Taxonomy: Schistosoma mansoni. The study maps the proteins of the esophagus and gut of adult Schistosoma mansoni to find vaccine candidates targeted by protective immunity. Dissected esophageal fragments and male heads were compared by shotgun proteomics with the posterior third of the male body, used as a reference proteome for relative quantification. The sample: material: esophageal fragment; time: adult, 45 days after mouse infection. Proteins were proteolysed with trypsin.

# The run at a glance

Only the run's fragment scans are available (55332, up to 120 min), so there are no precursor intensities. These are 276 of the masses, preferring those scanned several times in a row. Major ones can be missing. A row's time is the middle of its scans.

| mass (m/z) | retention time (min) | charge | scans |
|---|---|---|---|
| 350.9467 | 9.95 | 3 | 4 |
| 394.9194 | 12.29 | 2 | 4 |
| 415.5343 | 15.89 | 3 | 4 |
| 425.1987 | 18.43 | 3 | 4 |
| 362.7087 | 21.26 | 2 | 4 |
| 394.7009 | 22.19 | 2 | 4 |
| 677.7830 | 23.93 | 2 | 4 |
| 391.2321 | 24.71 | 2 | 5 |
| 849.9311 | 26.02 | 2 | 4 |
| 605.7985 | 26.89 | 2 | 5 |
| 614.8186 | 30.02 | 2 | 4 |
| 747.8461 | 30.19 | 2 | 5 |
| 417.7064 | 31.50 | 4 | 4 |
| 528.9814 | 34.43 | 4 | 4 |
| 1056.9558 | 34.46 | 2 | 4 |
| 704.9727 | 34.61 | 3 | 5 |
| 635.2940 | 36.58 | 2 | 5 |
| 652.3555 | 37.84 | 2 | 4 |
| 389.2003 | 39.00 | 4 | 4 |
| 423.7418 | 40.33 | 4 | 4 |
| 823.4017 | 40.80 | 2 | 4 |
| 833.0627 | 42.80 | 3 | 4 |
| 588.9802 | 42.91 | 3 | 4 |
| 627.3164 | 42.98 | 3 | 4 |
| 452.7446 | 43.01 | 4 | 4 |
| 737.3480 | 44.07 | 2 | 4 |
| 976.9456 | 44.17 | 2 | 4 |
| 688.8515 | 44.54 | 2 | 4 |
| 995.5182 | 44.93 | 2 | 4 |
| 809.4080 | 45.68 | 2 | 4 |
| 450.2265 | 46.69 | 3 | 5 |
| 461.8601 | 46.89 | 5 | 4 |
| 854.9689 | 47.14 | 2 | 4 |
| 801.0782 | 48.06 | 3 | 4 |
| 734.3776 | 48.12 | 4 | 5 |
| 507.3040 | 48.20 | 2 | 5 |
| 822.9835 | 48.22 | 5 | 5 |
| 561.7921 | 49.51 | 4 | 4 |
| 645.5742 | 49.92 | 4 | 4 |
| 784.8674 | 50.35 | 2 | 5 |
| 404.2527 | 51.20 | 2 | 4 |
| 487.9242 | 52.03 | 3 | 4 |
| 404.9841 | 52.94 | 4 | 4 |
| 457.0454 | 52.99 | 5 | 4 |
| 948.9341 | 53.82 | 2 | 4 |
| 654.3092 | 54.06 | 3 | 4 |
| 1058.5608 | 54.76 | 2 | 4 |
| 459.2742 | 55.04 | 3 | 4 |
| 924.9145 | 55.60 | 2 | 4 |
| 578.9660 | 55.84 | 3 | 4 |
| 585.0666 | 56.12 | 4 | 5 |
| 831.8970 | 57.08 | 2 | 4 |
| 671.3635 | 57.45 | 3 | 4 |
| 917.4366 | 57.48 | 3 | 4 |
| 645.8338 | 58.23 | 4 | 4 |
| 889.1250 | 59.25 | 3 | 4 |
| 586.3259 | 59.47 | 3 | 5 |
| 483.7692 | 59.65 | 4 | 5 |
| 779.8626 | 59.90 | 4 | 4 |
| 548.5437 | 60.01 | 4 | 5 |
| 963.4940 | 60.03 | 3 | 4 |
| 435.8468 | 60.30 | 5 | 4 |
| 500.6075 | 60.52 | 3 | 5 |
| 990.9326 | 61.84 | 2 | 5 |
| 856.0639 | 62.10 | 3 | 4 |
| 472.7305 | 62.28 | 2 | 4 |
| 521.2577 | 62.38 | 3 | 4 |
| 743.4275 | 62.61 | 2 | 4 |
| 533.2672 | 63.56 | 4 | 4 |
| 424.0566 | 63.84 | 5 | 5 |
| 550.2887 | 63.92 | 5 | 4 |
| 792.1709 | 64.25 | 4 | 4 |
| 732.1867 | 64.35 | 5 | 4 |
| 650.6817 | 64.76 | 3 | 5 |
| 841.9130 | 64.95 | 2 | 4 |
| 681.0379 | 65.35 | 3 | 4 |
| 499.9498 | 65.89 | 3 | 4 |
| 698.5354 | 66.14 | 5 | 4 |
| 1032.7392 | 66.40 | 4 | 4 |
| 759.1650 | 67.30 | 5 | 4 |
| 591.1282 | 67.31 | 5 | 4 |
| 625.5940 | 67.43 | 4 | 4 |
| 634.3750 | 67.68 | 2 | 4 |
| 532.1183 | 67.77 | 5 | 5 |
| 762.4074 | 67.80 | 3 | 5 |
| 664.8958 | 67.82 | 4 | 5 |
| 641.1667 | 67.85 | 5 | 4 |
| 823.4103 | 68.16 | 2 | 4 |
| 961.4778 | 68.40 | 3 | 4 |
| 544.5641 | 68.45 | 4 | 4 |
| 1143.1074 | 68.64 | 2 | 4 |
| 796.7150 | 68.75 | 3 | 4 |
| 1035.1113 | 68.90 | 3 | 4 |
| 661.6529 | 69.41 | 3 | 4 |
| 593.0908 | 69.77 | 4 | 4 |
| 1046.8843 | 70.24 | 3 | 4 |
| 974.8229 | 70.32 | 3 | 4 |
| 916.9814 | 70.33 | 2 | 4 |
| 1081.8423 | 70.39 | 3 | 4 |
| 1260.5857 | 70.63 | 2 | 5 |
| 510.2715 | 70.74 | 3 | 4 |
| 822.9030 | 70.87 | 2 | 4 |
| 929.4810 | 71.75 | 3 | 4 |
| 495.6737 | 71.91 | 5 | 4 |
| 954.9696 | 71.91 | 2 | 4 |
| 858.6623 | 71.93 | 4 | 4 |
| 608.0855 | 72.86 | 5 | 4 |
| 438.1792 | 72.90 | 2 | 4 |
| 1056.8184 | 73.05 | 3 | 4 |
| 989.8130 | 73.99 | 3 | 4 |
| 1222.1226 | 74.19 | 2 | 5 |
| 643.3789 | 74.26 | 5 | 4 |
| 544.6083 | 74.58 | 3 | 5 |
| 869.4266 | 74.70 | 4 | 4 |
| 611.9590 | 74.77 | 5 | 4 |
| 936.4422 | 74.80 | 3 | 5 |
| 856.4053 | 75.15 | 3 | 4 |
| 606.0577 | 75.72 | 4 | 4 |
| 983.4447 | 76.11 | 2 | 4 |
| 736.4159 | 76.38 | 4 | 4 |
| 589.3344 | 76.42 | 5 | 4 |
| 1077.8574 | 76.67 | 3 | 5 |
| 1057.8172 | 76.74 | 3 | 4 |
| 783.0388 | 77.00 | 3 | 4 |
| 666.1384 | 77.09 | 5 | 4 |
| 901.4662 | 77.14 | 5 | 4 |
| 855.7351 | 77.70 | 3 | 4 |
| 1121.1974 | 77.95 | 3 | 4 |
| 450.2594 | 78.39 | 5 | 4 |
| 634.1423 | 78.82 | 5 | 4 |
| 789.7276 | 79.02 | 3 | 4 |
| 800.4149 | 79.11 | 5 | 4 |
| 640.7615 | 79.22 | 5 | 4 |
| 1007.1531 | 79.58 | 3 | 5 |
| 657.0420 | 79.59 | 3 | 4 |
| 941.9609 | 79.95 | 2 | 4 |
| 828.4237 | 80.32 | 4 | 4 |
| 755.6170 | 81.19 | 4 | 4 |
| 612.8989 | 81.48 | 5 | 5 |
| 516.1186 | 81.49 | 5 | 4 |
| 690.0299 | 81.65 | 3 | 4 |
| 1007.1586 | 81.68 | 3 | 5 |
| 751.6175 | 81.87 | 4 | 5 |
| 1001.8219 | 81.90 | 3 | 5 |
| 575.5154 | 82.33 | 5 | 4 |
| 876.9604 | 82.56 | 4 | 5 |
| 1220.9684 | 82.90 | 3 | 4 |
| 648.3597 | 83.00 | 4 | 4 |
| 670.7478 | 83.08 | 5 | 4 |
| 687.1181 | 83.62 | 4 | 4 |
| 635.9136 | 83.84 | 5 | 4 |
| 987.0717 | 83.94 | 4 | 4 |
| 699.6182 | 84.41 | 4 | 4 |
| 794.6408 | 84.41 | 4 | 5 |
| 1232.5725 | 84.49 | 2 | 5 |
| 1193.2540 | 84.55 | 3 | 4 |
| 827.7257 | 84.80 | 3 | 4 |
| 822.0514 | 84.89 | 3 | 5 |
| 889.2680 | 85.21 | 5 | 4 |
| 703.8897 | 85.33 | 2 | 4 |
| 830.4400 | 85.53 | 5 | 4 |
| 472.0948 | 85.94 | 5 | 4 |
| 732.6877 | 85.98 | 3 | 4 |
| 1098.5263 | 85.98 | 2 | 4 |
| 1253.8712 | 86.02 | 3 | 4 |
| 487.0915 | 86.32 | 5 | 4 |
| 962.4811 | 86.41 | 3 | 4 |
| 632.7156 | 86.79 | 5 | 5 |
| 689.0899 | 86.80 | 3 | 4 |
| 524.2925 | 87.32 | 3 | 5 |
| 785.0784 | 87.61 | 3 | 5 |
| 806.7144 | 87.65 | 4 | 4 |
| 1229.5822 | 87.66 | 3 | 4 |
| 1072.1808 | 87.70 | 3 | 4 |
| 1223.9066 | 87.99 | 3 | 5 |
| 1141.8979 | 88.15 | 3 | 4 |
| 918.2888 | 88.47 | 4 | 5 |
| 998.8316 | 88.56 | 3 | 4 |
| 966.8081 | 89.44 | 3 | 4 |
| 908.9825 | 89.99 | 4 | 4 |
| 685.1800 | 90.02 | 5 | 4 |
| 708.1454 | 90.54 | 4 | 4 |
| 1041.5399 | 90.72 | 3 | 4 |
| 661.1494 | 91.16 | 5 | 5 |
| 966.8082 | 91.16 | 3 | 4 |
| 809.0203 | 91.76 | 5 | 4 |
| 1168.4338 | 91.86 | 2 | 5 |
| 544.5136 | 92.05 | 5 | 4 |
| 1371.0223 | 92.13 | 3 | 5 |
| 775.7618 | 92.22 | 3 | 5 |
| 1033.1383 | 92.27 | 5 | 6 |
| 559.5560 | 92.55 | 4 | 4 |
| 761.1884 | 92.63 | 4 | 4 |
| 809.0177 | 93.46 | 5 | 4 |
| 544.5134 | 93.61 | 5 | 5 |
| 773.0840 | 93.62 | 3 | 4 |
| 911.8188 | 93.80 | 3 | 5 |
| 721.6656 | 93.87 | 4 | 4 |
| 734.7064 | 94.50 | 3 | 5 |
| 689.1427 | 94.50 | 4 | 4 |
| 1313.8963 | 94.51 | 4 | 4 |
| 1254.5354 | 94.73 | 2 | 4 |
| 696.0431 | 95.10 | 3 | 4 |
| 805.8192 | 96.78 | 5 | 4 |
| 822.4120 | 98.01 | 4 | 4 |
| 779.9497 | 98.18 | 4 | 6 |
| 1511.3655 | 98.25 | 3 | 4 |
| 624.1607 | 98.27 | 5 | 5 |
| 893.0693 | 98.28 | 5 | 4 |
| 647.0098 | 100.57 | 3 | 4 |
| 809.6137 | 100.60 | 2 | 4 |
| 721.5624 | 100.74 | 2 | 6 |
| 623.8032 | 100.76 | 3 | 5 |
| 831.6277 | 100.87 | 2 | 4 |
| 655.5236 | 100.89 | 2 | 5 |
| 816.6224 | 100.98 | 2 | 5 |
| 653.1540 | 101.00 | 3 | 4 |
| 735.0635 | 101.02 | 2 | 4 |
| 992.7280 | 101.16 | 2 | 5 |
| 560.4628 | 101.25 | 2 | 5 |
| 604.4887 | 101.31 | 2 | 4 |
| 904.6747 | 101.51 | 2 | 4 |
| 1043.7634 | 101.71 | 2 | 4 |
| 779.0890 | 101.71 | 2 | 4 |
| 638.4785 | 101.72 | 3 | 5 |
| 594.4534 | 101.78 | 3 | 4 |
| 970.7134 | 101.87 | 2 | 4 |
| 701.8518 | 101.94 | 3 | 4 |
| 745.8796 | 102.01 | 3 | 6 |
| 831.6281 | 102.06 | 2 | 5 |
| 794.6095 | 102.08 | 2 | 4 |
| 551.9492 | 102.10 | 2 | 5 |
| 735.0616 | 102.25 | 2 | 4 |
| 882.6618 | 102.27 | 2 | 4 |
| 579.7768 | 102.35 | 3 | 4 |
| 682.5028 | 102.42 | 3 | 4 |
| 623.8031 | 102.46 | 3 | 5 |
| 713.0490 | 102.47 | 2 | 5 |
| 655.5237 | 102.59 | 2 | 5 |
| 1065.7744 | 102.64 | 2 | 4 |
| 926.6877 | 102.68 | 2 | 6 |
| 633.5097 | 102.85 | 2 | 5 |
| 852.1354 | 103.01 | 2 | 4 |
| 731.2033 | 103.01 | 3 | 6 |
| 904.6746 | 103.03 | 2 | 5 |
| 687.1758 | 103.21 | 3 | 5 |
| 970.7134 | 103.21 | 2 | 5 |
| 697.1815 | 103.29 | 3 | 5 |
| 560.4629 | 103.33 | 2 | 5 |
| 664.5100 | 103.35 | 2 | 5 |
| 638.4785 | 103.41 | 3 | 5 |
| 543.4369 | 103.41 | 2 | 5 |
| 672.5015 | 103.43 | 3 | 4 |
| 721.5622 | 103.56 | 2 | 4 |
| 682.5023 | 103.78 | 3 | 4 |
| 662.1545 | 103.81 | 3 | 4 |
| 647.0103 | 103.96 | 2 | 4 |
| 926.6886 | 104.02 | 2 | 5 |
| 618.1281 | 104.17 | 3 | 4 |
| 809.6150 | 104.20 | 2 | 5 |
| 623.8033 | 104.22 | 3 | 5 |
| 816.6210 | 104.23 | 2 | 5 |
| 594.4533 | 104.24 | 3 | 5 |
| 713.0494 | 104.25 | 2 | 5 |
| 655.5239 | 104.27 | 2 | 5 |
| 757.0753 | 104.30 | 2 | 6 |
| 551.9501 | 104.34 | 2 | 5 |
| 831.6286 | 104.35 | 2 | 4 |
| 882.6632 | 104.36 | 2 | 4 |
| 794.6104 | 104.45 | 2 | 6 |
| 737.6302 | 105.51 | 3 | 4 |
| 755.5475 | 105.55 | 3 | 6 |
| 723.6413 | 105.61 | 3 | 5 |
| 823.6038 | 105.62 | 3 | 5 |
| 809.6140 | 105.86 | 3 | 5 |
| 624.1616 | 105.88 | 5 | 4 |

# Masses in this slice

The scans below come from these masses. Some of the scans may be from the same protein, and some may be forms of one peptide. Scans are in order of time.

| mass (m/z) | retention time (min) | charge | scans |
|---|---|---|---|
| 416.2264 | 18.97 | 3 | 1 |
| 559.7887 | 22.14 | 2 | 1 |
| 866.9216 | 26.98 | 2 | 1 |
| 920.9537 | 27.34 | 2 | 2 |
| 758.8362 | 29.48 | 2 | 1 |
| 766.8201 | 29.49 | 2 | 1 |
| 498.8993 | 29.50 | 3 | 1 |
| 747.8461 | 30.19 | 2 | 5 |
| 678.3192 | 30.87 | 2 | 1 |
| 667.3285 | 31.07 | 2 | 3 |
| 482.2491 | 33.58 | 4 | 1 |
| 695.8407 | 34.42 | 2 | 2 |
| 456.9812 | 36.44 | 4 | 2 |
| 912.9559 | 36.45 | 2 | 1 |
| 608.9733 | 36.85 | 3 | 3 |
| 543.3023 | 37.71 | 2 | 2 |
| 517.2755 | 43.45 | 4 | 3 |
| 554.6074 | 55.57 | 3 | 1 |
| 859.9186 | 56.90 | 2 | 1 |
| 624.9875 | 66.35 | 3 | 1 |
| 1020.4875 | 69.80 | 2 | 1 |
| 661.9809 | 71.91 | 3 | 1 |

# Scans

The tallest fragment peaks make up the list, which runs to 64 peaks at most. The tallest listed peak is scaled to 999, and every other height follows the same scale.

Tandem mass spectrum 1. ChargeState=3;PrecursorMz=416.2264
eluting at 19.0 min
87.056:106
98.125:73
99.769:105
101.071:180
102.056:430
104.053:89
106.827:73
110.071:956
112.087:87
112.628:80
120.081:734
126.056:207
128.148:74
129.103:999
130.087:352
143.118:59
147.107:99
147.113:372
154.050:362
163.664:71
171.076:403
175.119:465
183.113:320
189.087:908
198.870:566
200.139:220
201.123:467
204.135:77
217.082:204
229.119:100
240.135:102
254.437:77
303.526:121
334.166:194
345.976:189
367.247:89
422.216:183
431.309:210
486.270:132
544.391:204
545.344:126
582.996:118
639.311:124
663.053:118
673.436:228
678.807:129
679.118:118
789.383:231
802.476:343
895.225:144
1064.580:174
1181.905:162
Peptide call: SEEVEELKRK
Reliability: almost certain
From: Paramyosin (A0A3Q0KIP4)
Peak assignments:
102.056 → E immonium
112.087 → R-NH3 immonium
129.103 → y1-H2O+
130.087 → y1-NH3+
147.113 → y1+
189.087 → a2+
217.082 → b2+
431.309 → y3+
544.391 → y4+
673.436 → y5+
802.476 → y6+

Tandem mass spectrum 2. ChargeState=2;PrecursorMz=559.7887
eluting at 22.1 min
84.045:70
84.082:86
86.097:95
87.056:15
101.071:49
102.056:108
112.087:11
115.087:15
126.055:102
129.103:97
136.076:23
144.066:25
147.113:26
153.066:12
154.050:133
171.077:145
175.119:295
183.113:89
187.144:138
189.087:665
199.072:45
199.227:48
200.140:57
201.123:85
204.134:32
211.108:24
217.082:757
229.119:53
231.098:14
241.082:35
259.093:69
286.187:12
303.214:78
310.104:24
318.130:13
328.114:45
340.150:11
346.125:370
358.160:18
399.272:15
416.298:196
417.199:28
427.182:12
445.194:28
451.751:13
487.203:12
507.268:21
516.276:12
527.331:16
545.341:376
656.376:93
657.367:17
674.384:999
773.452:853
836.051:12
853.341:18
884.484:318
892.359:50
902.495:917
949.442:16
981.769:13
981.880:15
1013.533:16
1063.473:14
Compared with scan 1, the neutral mass is about 128.09 Da lighter. Shared peaks include that scan's b2+. Moved by the same mass: scan 1's y3+ to 303.214 (y2+ here), y4+ to 416.298 (y3+ here), y5+ to 545.341 (y4+ here), y6+ to 674.384 (y5+ here).
Peptide call: SEEVEELKR
Reliability: almost certain
From: Paramyosin (A0A3Q0KIP4)
Peak assignments:
84.045 → E-H2O immonium
84.082 → K-NH3 immonium
86.097 → L/I immonium
102.056 → E immonium
112.087 → R-NH3 immonium
175.119 → y1+
189.087 → a2+
199.072 → b2-H2O+
201.123 → internal-EV-CO
211.108 → internal-EV-H2O
217.082 → b2+
229.119 → internal-EV
231.098 → internal-EE-CO
241.082 → internal-EE-H2O
259.093 → internal-EE
286.187 → y2-NH3+
303.214 → y2+
318.130 → a3+
328.114 → b3-H2O+
340.150 → internal-EEV-H2O
346.125 → b3+
358.160 → internal-EEV
399.272 → y3-NH3+
416.298 → y3+
417.199 → a4+
427.182 → b4-H2O+
445.194 → b4+
451.751 → y7++
487.203 → internal-EEVE
507.268 → y8-H2O++
516.276 → y8++
527.331 → y4-H2O+
545.341 → y4+
656.376 → y5-H2O+
674.384 → y5+
773.452 → y6+
884.484 → y7-H2O+
902.495 → y7+
1013.533 → y8-H2O+

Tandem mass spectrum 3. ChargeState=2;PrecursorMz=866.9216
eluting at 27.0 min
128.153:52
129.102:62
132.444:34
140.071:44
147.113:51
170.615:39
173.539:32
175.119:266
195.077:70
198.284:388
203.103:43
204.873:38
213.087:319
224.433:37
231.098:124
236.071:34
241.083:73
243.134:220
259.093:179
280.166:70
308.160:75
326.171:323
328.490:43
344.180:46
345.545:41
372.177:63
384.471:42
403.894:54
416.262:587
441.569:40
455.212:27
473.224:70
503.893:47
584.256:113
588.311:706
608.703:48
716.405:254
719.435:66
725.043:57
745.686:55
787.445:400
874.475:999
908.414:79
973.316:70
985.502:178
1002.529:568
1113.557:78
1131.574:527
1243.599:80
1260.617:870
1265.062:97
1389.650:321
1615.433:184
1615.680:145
Peptide call: ETLEEEQSAKGDLQR
Reliability: almost certain
From: Paramyosin (A0A3Q0KIP4)
Peak assignments:
175.119 → y1+
203.103 → a2+
213.087 → b2-H2O+
231.098 → b2+
241.083 → internal-EE-H2O
243.134 → internal-LE
259.093 → internal-EE
326.171 → b3-H2O+
344.180 → b3+
372.177 → internal-LEE
416.262 → y3+
455.212 → b4-H2O+
473.224 → b4+
584.256 → b5-H2O+
588.311 → y5+
716.405 → y6+
787.445 → y7+
874.475 → y8+
985.502 → y9-NH3+
1002.529 → y9+
1113.557 → y10-H2O+
1131.574 → y10+
1243.599 → y11-NH3+
1260.617 → y11+
1389.650 → y12+

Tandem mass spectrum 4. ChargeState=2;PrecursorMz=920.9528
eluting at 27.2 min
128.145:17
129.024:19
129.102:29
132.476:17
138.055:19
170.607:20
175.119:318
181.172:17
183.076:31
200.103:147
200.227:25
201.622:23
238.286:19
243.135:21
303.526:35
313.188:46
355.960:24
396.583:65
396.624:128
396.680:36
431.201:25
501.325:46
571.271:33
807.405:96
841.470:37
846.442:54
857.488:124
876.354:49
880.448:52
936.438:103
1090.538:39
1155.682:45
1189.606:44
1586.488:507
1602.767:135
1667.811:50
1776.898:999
Peptide call: AQLEEVHEQM(+15.99)EGLRR
Reliability: almost certain
From: Paramyosin (A0A3Q0KIP4)
Peak assignments:
175.119 → y1+
183.076 → b2-NH3+
200.103 → b2+
313.188 → b3+
501.325 → y4+
571.271 → b5+
807.405 → b7+
936.438 → b8+

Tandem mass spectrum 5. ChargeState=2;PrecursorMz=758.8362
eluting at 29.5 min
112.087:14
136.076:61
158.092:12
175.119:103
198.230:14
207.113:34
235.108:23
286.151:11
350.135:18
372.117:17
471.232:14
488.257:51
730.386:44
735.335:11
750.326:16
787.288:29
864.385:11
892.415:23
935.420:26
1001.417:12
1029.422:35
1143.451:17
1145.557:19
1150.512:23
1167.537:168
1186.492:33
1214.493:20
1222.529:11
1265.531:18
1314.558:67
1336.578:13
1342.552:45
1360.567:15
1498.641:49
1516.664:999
Peptide call: YADSQAELENAQR with a sodium ion in place of a proton (+21.982 Da) (unlocalised)
Reliability: highly likely
From: Paramyosin (A0A3Q0KIP4)
Peak assignments:
112.087 → R-NH3 immonium
136.076 → Y immonium
158.092 → y1-NH3+
175.119 → y1+
207.113 → a2+
235.108 → b2+
286.151 → y2-NH3+
372.117 → b3+
471.232 → y4-NH3+
488.257 → y4+
730.386 → y6+
750.326 → p-NH3++
787.288 → b7+
1001.417 → a9+
1029.422 → b9+
1143.451 → b10+
1145.557 → y10+
1186.492 → a11+
1214.493 → b11+
1265.531 → y11-NH3+
1314.558 → a12+
1336.578 → y12-NH3+
1342.552 → b12+
1516.664 → p+

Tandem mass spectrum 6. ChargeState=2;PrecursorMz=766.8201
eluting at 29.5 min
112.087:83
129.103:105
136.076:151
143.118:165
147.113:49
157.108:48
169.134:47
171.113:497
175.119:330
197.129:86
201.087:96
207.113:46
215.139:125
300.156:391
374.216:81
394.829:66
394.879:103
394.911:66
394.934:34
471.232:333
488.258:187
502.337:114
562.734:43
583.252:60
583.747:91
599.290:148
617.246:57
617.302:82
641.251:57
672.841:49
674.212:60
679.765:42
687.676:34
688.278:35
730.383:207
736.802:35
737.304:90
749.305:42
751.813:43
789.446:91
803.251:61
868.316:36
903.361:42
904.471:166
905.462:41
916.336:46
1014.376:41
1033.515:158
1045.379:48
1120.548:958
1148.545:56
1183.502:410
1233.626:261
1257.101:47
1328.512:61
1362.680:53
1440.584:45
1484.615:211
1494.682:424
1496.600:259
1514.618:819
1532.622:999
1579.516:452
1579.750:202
Compared with scan 5, this peptide measures about 15.97 Da heavier. The peaks in common include that scan's y1+, y4+ and y6+. Shifted by that mass: scan 5's b7+ to 803.251, b9+ to 1045.379.
Peptide call: YADSQAELENAQR, carrying a calcium ion in place of two protons (+37.947 Da) at an undetermined site
Reliability: highly likely
From: Paramyosin (A0A3Q0KIP4)
Peak assignments:
112.087 → R-NH3 immonium
136.076 → Y immonium
157.108 → y1-H2O+
175.119 → y1+
207.113 → a2+
374.216 → y3+
471.232 → y4-NH3+
488.258 → y4+
583.252 → y10-H2O++
583.747 → y10-NH3++
599.290 → y5-H2O+
617.302 → y5+
641.251 → y11-NH3++
730.383 → y6+
803.251 → b7+
916.336 → b8+
1045.379 → b9+
1183.502 → y10+
1532.622 → p+

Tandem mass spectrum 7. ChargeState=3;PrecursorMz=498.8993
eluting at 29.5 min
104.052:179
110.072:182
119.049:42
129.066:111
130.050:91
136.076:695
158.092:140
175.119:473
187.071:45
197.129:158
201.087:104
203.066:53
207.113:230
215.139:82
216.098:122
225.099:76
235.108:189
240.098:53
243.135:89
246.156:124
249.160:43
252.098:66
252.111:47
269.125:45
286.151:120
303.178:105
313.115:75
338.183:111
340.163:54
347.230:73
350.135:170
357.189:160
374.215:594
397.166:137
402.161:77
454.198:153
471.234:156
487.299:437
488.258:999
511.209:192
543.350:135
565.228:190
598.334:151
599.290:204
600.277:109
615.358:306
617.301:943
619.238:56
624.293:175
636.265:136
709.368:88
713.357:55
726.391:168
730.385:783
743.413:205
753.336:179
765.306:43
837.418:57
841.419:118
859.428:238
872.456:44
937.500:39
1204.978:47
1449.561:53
Against scan 5, the neutral mass is about 21.98 Da lighter. The peaks in common include that scan's b2+, y1+, y4+ and y6+. Shifted by that mass: scan 5's b3+ to 350.135, b7+ to 765.306.
Peptide call: YADSQAELENAQR
Reliability: almost certain
From: Paramyosin (A0A3Q0KIP4)
Peak assignments:
136.076 → Y immonium
158.092 → y1-NH3+
175.119 → y1+
187.071 → internal-AD
201.087 → internal-AE
203.066 → internal-DS
207.113 → a2+
215.139 → internal-EL-CO
216.098 → internal-SQ
235.108 → b2+
243.135 → internal-EL
286.151 → y2-NH3+
303.178 → y2+
350.135 → b3+
357.189 → y3-NH3+
374.215 → y3+
402.161 → internal-ADSQ
471.234 → y4-NH3+
488.258 → y4+
565.228 → b5+
599.290 → y5-H2O+
600.277 → y5-NH3+
617.301 → y5+
619.238 → b6-NH3+
636.265 → b6+
713.357 → y6-NH3+
730.385 → y6+
765.306 → b7+
841.419 → y7-H2O+
859.428 → y7+

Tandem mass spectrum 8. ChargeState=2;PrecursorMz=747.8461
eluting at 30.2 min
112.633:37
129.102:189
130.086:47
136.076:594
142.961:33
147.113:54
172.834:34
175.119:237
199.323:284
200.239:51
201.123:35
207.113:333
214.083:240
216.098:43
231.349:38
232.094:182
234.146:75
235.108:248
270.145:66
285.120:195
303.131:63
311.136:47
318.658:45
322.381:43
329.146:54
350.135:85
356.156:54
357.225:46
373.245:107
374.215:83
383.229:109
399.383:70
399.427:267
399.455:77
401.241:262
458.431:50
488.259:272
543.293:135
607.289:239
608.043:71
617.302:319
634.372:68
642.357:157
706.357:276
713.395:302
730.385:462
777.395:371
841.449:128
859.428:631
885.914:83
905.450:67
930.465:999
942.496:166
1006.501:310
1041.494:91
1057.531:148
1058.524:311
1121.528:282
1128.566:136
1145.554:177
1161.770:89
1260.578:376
Same neutral mass as scan 7, at another charge. The peaks in common include scan 7's b2+, b3+, y1+, y3+, y4+, y5+, y6+ and y7+.
Peptide call: YADSQAELENAQR
Reliability: almost certain
From: Paramyosin (A0A3Q0KIP4)
Peak assignments:
136.076 → Y immonium
175.119 → y1+
207.113 → a2+
216.098 → internal-SQ
235.108 → b2+
311.136 → internal-QAE-H2O
329.146 → internal-QAE
350.135 → b3+
374.215 → y3+
488.259 → y4+
617.302 → y5+
730.385 → y6+
859.428 → y7+
930.465 → y8+
1041.494 → y9-NH3+
1058.524 → y9+
1145.554 → y10+
1260.578 → y11+

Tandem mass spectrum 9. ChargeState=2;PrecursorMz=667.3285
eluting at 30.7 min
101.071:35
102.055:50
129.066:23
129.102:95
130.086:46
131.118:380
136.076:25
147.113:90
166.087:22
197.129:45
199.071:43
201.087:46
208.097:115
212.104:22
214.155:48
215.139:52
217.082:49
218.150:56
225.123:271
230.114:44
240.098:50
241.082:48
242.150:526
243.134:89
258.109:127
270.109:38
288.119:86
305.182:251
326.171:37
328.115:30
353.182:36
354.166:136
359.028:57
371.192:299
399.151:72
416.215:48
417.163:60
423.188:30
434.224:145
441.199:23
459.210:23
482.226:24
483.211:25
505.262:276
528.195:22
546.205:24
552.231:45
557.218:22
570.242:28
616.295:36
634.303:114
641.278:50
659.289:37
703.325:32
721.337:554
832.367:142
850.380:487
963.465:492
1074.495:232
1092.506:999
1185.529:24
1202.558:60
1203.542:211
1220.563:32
Peptide call: IQELESEAESAK
Reliability: almost certain
From: Paramyosin (A0A3Q0KIP4)
Peak assignments:
101.071 → Q immonium
102.055 → E immonium
129.102 → y1-H2O+
130.086 → y1-NH3+
147.113 → y1+
199.071 → internal-ES-H2O
201.087 → internal-EA
214.155 → a2+
215.139 → internal-EL-CO
217.082 → internal-ES
218.150 → y2+
225.123 → b2-NH3+
230.114 → internal-QE-CO
240.098 → internal-QE-H2O
242.150 → b2+
243.134 → internal-EL
258.109 → internal-QE
270.109 → internal-SEA-H2O
288.119 → internal-SEA
305.182 → y3+
353.182 → b3-H2O+
354.166 → b3-NH3+
371.192 → b3+
416.215 → y4-H2O+
417.163 → internal-ESEA
434.224 → y4+
459.210 → internal-ELES
505.262 → y5+
616.295 → y6-H2O+
634.303 → y6+
703.325 → y7-H2O+
721.337 → y7+
832.367 → y8-H2O+
850.380 → y8+
963.465 → y9+
1074.495 → y10-H2O+
1092.506 → y10+
1202.558 → y11-H2O+
1203.542 → y11-NH3+
1220.563 → y11+

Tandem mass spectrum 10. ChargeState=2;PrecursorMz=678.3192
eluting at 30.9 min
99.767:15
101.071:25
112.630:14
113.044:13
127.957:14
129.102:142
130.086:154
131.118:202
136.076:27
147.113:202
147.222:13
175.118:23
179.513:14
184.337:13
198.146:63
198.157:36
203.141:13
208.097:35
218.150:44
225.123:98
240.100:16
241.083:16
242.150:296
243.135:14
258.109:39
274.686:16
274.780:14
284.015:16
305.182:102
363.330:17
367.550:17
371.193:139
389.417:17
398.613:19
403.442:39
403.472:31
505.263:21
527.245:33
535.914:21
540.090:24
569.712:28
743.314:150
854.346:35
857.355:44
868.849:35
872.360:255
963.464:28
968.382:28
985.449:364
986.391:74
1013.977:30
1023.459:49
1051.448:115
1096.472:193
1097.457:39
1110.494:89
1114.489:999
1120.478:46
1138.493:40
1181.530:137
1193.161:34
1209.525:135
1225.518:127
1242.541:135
Against scan 9, this peptide measures about 21.98 Da heavier. Shared peaks include that scan's b2+, b3+, y1+, y2+ and y3+. Shifted by that mass: that scan's y5+ to 527.245, y7+ to 743.314, y8+ to 872.360, y9+ to 985.449, y10+ to 1114.489.
Peptide call: IQELESEAESAK with a sodium ion in place of a proton (+21.982 Da); the site is not settled
Reliability: highly likely
From: Paramyosin (A0A3Q0KIP4)
Peak assignments:
101.071 → Q immonium
129.102 → y1-H2O+
130.086 → y1-NH3+
147.113 → y1+
218.150 → y2+
225.123 → b2-NH3+
240.100 → internal-QE-H2O
242.150 → b2+
243.135 → internal-EL
258.109 → internal-QE
305.182 → y3+
371.193 → b3+
527.245 → y5+
743.314 → y7+
854.346 → y8-H2O+
872.360 → y8+
985.449 → y9+
1023.459 → a9+
1051.448 → b9+
1096.472 → y10-H2O+
1097.457 → y10-NH3+
1110.494 → a10+
1114.489 → y10+
1120.478 → b10-H2O+
1138.493 → b10+
1181.530 → a11+
1209.525 → b11+
1225.518 → y11-NH3+
1242.541 → y11+

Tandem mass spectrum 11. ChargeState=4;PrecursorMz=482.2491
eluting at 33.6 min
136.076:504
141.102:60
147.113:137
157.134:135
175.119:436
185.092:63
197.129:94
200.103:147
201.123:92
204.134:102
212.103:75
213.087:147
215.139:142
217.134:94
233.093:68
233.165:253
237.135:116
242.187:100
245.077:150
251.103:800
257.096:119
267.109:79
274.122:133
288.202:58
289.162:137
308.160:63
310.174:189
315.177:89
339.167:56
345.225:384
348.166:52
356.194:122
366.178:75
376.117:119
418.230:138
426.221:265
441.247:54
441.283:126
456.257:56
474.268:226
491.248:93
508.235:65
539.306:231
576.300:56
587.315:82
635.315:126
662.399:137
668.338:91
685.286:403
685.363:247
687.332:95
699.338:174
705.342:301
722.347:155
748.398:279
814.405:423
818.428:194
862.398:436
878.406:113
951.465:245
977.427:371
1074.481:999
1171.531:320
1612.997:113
Peptide call: LKAQLEEVHEQM(+15.99)EGLR
Reliability: highly likely
From: Paramyosin (A0A3Q0KIP4)
Peak assignments:
175.119 → y1+
242.187 → b2+
288.202 → y2+
345.225 → y3+
366.178 → y6-H2O++
441.283 → b4+
456.257 → y4-H2O+
474.268 → y4+
508.235 → y8++
685.363 → y6-CH4SO+
814.405 → y7-CH4SO+
878.406 → y7+
951.465 → y8-CH4SO+

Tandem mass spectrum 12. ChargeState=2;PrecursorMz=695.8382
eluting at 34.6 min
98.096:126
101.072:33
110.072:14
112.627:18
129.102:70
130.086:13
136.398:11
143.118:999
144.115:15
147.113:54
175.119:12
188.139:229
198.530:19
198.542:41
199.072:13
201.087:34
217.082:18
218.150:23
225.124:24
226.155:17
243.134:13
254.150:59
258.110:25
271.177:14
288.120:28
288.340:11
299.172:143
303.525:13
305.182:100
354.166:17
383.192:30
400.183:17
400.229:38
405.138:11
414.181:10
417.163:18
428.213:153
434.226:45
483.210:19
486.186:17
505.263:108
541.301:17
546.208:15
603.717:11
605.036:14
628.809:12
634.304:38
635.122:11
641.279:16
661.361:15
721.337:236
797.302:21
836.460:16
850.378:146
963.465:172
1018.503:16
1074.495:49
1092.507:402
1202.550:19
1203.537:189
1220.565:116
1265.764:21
Against scan 9, this peptide measures about 57.02 Da heavier. The peaks in common include scan 9's y4+, y5+, y6+, y7+, y8+, y9+, y10+ and y11+. Shifted by that mass: scan 9's b2+ to 299.172, b3+ to 428.213.
Peptide call: (+57.02)-IQELESEAESAK
Reliability: more likely than not
From: Paramyosin (A0A3Q0KIP4), if the peptide is right
Peak assignments:
101.072 → Q immonium
129.102 → y1-H2O+
130.086 → y1-NH3+
143.118 → a1+
147.113 → y1+
199.072 → internal-ES-H2O
201.087 → internal-EA
217.082 → internal-ES
218.150 → y2+
225.124 → internal-EL-H2O
243.134 → internal-EL
258.110 → internal-QE
271.177 → a2+
288.120 → internal-SEA
299.172 → b2+
305.182 → y3+
417.163 → internal-ESEA
428.213 → b3+
434.226 → y4+
505.263 → y5+
541.301 → b4+
634.304 → y6+
721.337 → y7+
850.378 → y8+
963.465 → y9+
1074.495 → y10-H2O+
1092.507 → y10+
1202.550 → y11-H2O+
1203.537 → y11-NH3+
1220.565 → y11+

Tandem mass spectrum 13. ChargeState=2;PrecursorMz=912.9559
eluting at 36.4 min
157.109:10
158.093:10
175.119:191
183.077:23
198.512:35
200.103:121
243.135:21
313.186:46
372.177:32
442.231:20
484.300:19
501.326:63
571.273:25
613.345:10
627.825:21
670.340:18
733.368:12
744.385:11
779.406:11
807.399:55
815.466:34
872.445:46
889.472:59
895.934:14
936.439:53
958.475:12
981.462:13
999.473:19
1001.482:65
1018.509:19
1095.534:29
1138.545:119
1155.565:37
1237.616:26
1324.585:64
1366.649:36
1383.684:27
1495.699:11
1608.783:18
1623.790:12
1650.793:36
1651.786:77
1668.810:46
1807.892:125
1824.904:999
Relative to scan 4, this peptide measures about 15.99 Da lighter. Recurring here: that scan's b2+, b3+, b5+, b7+, b8+, y1+ and y4+.
Peptide call: AQLEEVHEQMEGLRR
Reliability: almost certain
From: Paramyosin (A0A3Q0KIP4)
Peak assignments:
157.109 → y1-H2O+
158.093 → y1-NH3+
175.119 → y1+
183.077 → b2-NH3+
200.103 → b2+
243.135 → internal-LE
313.186 → b3+
372.177 → internal-LEE
442.231 → b4+
484.300 → y4-NH3+
501.326 → y4+
571.273 → b5+
613.345 → y5-NH3+
627.825 → y10++
670.340 → b6+
744.385 → y6-NH3+
779.406 → a7+
807.399 → b7+
872.445 → y7-NH3+
889.472 → y7+
936.439 → b8+
1001.482 → y8-NH3+
1018.509 → y8+
1138.545 → y9-NH3+
1155.565 → y9+
1237.616 → y10-NH3+
1324.585 → b11+
1366.649 → y11-NH3+
1383.684 → y11+
1495.699 → y12-NH3+
1608.783 → y13-NH3+
1650.793 → b14+
1824.904 → p+

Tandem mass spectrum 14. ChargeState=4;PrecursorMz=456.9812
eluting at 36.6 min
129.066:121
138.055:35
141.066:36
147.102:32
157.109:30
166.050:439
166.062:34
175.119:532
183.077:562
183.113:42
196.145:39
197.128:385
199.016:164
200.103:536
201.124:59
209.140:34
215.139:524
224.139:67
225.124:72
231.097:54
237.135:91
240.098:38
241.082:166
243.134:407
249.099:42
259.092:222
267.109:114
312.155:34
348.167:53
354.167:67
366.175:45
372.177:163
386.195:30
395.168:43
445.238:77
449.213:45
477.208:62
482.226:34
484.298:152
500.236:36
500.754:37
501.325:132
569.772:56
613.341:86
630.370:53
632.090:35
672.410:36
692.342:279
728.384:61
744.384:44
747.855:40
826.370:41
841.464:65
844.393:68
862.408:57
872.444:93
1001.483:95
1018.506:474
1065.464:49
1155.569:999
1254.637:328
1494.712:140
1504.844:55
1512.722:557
Same neutral mass as scan 13, at another charge and at about the same time. Recurring here: that scan's b2+, y1+, y4+, y8+ and y9+.
Peptide call: AQLEEVHEQMEGLRR
Reliability: almost certain
From: Paramyosin (A0A3Q0KIP4)
Peak assignments:
157.109 → y1-H2O+
175.119 → y1+
183.077 → b2-NH3+
200.103 → b2+
209.140 → internal-VH-CO
215.139 → internal-LE-CO
225.124 → internal-LE-H2O
231.097 → internal-EE-CO
237.135 → internal-VH
241.082 → internal-EE-H2O
243.134 → internal-LE
249.099 → internal-HE-H2O
259.092 → internal-EE
267.109 → internal-HE
348.167 → internal-EVH-H2O
354.167 → internal-LEE-H2O
366.175 → internal-EVH
372.177 → internal-LEE
395.168 → internal-HEQ
445.238 → y7++
484.298 → y4-NH3+
500.236 → internal-QLEE
500.754 → y8-H2O++
501.325 → y4+
569.772 → y9-NH3++
613.341 → y5-NH3+
630.370 → y5+
692.342 → y11++
744.384 → y6-NH3+
747.855 → b13++
872.444 → y7-NH3+
1001.483 → y8-NH3+
1018.506 → y8+
1155.569 → y9+
1254.637 → y10+
1512.722 → y12+

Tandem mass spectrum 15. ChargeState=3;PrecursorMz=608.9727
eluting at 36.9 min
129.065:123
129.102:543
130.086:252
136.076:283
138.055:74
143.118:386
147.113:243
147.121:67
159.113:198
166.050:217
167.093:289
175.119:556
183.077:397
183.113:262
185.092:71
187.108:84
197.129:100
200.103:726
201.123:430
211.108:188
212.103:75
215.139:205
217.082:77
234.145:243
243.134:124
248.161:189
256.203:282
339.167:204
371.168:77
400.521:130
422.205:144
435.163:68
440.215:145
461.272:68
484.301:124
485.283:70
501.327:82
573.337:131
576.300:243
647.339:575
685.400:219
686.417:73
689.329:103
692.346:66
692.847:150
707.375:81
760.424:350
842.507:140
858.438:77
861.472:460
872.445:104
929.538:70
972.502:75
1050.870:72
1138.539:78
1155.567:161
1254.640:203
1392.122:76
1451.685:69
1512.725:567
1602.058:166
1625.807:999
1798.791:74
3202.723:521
The same neutral mass as scan 14, at another charge and at about the same time. Shared peaks include scan 14's b2+, y1+, y4+, y9+, y10+, y11++ and y12+.
Peptide call: AQLEEVHEQMEGLRR
Reliability: almost certain
From: Paramyosin (A0A3Q0KIP4)
Peak assignments:
175.119 → y1+
183.077 → b2-NH3+
200.103 → b2+
484.301 → y4-NH3+
501.327 → y4+
692.346 → y11++
872.445 → y7-NH3+
1138.539 → y9-NH3+
1155.567 → y9+
1254.640 → y10+
1512.725 → y12+
1625.807 → y13+
Probably co-isolated: ANTSGVIALAGNK [z=2] - y1+ 147.113, y6+ 573.337, y7+ 686.417, y9+ 842.507, y10+ 929.538

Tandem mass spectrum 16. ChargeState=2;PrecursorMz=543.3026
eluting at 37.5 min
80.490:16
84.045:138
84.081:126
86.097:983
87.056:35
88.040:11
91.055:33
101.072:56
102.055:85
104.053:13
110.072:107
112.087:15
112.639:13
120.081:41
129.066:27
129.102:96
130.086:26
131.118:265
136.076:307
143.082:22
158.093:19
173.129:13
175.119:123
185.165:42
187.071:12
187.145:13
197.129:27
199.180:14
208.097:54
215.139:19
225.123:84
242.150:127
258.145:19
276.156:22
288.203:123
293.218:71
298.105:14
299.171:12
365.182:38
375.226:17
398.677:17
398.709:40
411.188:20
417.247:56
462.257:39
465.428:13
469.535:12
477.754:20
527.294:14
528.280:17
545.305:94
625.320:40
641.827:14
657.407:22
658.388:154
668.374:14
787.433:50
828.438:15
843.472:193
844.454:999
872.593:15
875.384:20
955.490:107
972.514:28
Peptide call: LQGELQQ(+0.98)LR
Reliability: almost certain
From: Paramyosin (A0A3Q0KIP4)
Peak assignments:
84.045 → E-H2O immonium
86.097 → L/I immonium
101.072 → Q immonium
102.055 → E immonium
112.087 → R-NH3 immonium
158.093 → y1-NH3+
175.119 → y1+
187.071 → internal-GE
225.123 → b2-NH3+
242.150 → b2+
288.203 → y2+
299.171 → b3+
411.188 → b4-NH3+
417.247 → y3+
477.754 → y8-H2O++
527.294 → y4-H2O+
528.280 → y4-NH3+
545.305 → y4+
658.388 → y5+
787.433 → y6+
844.454 → y7+
955.490 → y8-NH3+
972.514 → y8+

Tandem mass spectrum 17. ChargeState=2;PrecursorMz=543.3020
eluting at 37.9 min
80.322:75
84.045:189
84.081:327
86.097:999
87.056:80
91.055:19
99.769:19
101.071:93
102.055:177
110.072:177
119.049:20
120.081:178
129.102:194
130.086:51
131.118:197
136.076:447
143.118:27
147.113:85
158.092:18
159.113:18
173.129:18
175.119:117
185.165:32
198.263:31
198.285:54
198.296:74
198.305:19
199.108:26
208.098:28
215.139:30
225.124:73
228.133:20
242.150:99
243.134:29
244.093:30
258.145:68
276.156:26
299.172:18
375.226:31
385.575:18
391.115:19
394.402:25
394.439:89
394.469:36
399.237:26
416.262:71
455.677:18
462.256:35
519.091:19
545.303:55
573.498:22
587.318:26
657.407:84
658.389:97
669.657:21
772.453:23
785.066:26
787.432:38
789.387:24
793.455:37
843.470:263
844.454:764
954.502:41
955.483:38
The same precursor as scan 16 and at about the same time. A modification may sit on another residue here, which would move the fragments between the two sites. Shared peaks include scan 16's b2+, b3+, y1+, y4+, y5+, y6+ and y7+.
Peptide call: LQGELQ(+0.98)QLR
Reliability: almost certain
From: Paramyosin (A0A3Q0KIP4)
Peak assignments:
84.045 → E-H2O immonium
86.097 → L/I immonium
101.071 → Q immonium
102.055 → E immonium
158.092 → y1-NH3+
175.119 → y1+
215.139 → internal-EL-CO
225.124 → b2-NH3+
242.150 → b2+
243.134 → internal-EL
299.172 → b3+
399.237 → y3-NH3+
416.262 → y3+
545.303 → y4+
658.389 → y5+
787.432 → y6+
844.454 → y7+
954.502 → y8-H2O+
955.483 → y8-NH3+

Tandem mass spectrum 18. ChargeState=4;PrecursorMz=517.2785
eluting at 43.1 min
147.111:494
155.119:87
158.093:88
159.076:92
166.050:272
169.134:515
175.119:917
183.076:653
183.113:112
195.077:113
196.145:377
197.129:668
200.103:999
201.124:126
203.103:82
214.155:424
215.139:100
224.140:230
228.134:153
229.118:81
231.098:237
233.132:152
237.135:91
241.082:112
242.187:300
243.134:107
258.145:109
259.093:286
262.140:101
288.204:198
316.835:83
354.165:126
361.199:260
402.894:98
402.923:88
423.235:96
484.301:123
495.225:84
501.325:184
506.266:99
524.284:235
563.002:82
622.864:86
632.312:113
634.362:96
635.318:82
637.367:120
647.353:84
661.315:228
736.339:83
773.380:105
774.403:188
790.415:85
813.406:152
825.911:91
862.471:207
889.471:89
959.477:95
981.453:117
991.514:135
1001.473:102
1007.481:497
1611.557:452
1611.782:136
Relative to scan 13, this peptide measures about 241.19 Da heavier. Recurring here: that scan's y1+, y4+ and y7+.
Peptide call: LKAQLEEVHEQMEGLRR
Reliability: highly likely
From: Paramyosin (A0A3Q0KIP4)
Peak assignments:
158.093 → y1-NH3+
175.119 → y1+
242.187 → b2+
484.301 → y4-NH3+
501.325 → y4+
813.406 → y13++
889.471 → y7+
1001.473 → y8-NH3+

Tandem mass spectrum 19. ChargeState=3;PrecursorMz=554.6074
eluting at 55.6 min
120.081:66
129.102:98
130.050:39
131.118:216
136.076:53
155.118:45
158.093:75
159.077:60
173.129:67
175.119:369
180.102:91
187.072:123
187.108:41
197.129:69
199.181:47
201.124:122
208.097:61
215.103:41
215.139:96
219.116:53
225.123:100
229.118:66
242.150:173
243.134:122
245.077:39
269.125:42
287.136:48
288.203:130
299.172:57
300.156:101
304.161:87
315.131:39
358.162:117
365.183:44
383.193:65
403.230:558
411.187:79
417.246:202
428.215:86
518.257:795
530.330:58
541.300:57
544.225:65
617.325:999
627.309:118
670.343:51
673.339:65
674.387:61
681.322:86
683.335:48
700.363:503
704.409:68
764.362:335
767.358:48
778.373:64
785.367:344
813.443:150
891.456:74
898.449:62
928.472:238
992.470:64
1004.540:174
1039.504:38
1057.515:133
Peptide call: LQGELEDLM(+15.99)VDVER
Reliability: almost certain
From: Paramyosin (A0A3Q0KIP4)
Peak assignments:
158.093 → y1-NH3+
159.077 → internal-GE-CO
175.119 → y1+
187.072 → internal-GE
187.108 → internal-VD-CO
201.124 → internal-DL-CO
215.103 → internal-VD
215.139 → internal-EL-CO
225.123 → b2-NH3+
229.118 → internal-DL
242.150 → b2+
243.134 → internal-EL
245.077 → internal-ED
287.136 → y2-NH3+
299.172 → b3+
300.156 → internal-GEL
304.161 → y2+
315.131 → internal-QGE
358.162 → internal-LED
403.230 → y3+
411.187 → b4-NH3+
428.215 → b4+
518.257 → y4+
541.300 → b5+
617.325 → y5+
670.343 → b6+
700.363 → y6-CH4SO+
764.362 → y6+
767.358 → b7-H2O+
785.367 → b7+
813.443 → y7-CH4SO+
898.449 → b8+
928.472 → y8-CH4SO+
992.470 → y8+
1057.515 → y9-CH4SO+
Probably co-isolated: LLSHDDPLIHVPTTGSIELR [z=4] - y2+ 288.203, y3+ 417.246, y4+ 530.330, y6+ 674.387, b6+ 681.322, b7+ 778.373, b8+ 891.456, b9+ 1004.540

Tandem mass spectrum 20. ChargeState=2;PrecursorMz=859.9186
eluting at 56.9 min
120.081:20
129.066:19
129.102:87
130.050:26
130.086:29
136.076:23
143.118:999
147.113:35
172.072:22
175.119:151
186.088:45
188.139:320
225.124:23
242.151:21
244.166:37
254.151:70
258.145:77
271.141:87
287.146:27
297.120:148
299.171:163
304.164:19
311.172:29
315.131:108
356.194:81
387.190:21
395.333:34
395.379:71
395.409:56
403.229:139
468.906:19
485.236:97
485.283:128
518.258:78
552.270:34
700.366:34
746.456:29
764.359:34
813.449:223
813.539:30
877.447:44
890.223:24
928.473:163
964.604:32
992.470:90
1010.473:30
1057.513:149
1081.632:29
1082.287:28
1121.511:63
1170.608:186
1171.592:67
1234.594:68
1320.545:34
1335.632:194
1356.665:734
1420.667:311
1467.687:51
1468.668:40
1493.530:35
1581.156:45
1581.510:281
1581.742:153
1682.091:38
Relative to scan 19, this peptide measures about 57.02 Da heavier. Recurring here: that scan's y1+, y2+, y3+, y4+, y6+ and y8+. Moved by the same mass: scan 19's b2+ to 299.171, b3+ to 356.194, b4+ to 485.236.
Peptide call: (+57.02)-LQGELEDLM(+15.99)VDVER
Reliability: more likely than not
From: Paramyosin (A0A3Q0KIP4), if the peptide is right
Peak assignments:
143.118 → a1+
175.119 → y1+
297.120 → internal-QGE-H2O
299.171 → b2+
304.164 → y2+
315.131 → internal-QGE
356.194 → b3+
403.229 → y3+
485.236 → b4+
518.258 → y4+
700.366 → y6-CH4SO+
764.359 → y6+
813.449 → y7-CH4SO+
877.447 → y7+
928.473 → y8-CH4SO+
992.470 → y8+
1057.513 → y9-CH4SO+
1121.511 → y9+
1170.608 → y10-CH4SO+
1234.594 → y10+
1356.665 → y12-CH4SO+
1420.667 → y12+

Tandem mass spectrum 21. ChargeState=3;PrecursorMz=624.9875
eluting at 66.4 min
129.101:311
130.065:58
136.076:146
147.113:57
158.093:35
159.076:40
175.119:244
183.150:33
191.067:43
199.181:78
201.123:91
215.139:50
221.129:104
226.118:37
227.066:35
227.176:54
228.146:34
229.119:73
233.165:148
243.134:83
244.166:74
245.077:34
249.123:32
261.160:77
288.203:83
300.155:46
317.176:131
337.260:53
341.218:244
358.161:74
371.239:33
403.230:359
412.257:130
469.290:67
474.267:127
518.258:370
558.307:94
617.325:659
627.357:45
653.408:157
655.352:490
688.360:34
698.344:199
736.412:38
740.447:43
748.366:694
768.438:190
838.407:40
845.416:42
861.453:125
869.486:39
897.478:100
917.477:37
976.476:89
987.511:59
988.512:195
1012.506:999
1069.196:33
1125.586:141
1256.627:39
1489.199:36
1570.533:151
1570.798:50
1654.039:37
Compared with scan 19, this peptide measures about 211.14 Da heavier. The peaks in common include that scan's y1+, y3+, y4+ and y5+.
Peptide call: ARLQGELEDLMVDVER
Reliability: almost certain
From: Paramyosin (A0A3Q0KIP4)
Peak assignments:
158.093 → y1-NH3+
175.119 → y1+
201.123 → internal-DL-CO
215.139 → internal-EL-CO
227.066 → internal-ED-H2O
228.146 → b2+
229.119 → internal-DL
243.134 → internal-EL
245.077 → internal-ED
300.155 → internal-GEL
358.161 → internal-LED
403.230 → y3+
469.290 → b4+
518.258 → y4+
617.325 → y5+
627.357 → a6+
655.352 → b6+
740.447 → a7+
748.366 → y6+
768.438 → b7+
861.453 → y7+
869.486 → a8+
897.478 → b8+
976.476 → y8+
1012.506 → b9+
1125.586 → b10+
1256.627 → b11+

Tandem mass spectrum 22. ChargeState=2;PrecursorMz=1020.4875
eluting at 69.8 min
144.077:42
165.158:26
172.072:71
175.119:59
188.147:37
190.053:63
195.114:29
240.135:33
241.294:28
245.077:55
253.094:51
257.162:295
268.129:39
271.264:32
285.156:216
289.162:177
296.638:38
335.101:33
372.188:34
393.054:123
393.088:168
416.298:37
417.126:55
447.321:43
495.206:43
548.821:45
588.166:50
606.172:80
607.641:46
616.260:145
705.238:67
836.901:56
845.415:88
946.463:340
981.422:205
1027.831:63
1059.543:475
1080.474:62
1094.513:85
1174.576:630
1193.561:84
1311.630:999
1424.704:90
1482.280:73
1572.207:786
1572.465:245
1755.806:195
Peptide call: (+57.02)-NLSDEIHDLTEQLGEGGR
Reliability: highly likely
From: Paramyosin (A0A3Q0KIP4)
Peak assignments:
144.077 → a1+
172.072 → b1+
175.119 → y1+
245.077 → internal-DE
253.094 → internal-HD
257.162 → a2+
268.129 → b2-NH3+
285.156 → b2+
289.162 → y3+
372.188 → b3+
616.260 → b5+
845.415 → y8+
946.463 → y9+
981.422 → b8+
1059.543 → y10+
1094.513 → b9+
1174.576 → y11+
1311.630 → y12+
1424.704 → y13+
1755.806 → y16+

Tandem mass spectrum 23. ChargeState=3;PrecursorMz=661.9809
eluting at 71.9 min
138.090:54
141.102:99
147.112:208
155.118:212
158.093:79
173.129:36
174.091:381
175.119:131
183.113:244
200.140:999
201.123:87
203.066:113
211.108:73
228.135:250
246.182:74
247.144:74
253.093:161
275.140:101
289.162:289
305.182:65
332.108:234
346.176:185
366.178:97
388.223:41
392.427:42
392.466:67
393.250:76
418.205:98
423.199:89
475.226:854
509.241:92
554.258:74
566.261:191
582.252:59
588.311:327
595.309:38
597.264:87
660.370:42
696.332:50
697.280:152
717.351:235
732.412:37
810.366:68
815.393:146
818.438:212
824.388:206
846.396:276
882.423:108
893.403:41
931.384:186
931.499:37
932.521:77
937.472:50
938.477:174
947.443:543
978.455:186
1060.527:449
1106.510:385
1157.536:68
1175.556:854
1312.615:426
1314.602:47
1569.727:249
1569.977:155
Peptide call: NLSDEIHDLTEQ(+0.98)LGEGGR
Reliability: almost certain
From: Paramyosin (A0A3Q0KIP4)
Peak assignments:
158.093 → y1-NH3+
173.129 → internal-LS-CO
175.119 → y1+
183.113 → internal-LS-H2O
200.140 → a2+
201.123 → internal-LS
203.066 → internal-SD
211.108 → b2-NH3+
228.135 → b2+
253.093 → internal-HD
289.162 → y3+
332.108 → internal-SDE
366.178 → internal-IHD
418.205 → y4+
475.226 → y5+
588.311 → y6+
717.351 → y7+
846.396 → y8+
947.443 → y9+
1060.527 → y10+
1157.536 → y11-H2O+
1175.556 → y11+
1312.615 → y12+

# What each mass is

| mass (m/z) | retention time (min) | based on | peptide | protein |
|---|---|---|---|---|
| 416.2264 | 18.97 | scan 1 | SEEVEELKRK | Paramyosin (A0A3Q0KIP4) |
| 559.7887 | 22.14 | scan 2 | SEEVEELKR | Paramyosin (A0A3Q0KIP4) |
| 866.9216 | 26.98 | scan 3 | ETLEEEQSAKGDLQR | Paramyosin (A0A3Q0KIP4) |
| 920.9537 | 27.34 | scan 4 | AQLEEVHEQM(+15.99)EGLRR | Paramyosin (A0A3Q0KIP4) |
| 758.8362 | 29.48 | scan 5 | YADSQAELENAQR and a sodium ion in place of a proton (+21.982 Da), position not fixed by the fragments | Paramyosin (A0A3Q0KIP4) |
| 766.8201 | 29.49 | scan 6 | YADSQAELENAQR with a calcium ion in place of two protons (+37.947 Da); the site is not settled | Paramyosin (A0A3Q0KIP4) |
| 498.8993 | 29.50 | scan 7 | YADSQAELENAQR | Paramyosin (A0A3Q0KIP4) |
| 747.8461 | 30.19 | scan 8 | YADSQAELENAQR | Paramyosin (A0A3Q0KIP4) |
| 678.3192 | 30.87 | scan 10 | IQELESEAESAK + a sodium ion in place of a proton (+21.982 Da) (site open) | Paramyosin (A0A3Q0KIP4) |
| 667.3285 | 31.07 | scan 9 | IQELESEAESAK | Paramyosin (A0A3Q0KIP4) |
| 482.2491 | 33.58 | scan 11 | LKAQLEEVHEQM(+15.99)EGLR | Paramyosin (A0A3Q0KIP4) |
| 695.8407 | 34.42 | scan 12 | (+57.02)-IQELESEAESAK (uncertain) | Paramyosin (A0A3Q0KIP4), if the peptide is right |
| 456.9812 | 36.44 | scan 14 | AQLEEVHEQMEGLRR | Paramyosin (A0A3Q0KIP4) |
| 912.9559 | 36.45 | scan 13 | AQLEEVHEQMEGLRR | Paramyosin (A0A3Q0KIP4) |
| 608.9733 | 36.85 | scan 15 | AQLEEVHEQMEGLRR | Paramyosin (A0A3Q0KIP4) |
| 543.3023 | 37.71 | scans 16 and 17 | LQGELQ(+0.98)QLR | Paramyosin (A0A3Q0KIP4) |
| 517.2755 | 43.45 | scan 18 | LKAQLEEVHEQMEGLRR | Paramyosin (A0A3Q0KIP4) |
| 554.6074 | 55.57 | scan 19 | LQGELEDLM(+15.99)VDVER | Paramyosin (A0A3Q0KIP4) |
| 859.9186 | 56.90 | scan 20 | (+57.02)-LQGELEDLM(+15.99)VDVER (uncertain) | Paramyosin (A0A3Q0KIP4), if the peptide is right |
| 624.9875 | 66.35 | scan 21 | ARLQGELEDLMVDVER | Paramyosin (A0A3Q0KIP4) |
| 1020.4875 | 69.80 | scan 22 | (+57.02)-NLSDEIHDLTEQLGEGGR | Paramyosin (A0A3Q0KIP4) |
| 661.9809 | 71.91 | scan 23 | NLSDEIHDLTEQ(+0.98)LGEGGR | Paramyosin (A0A3Q0KIP4) |

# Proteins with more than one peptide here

- Scans 1, 2, 3, 4, 5, 6, 7, 8, 9, 10, 11, 13, 14, 15, 16, 17, 18, 19, 21, 22 and 23: 12 peptides of Paramyosin (A0A3Q0KIP4). These scans cover residues 1331-1345, 1350-1358, 1369-1378, 1383-1394, 1405-1420, 1446-1458, 1470-1486 and 1490-1507 of its 1946 residues. Scans 12 and 20 may belong here too.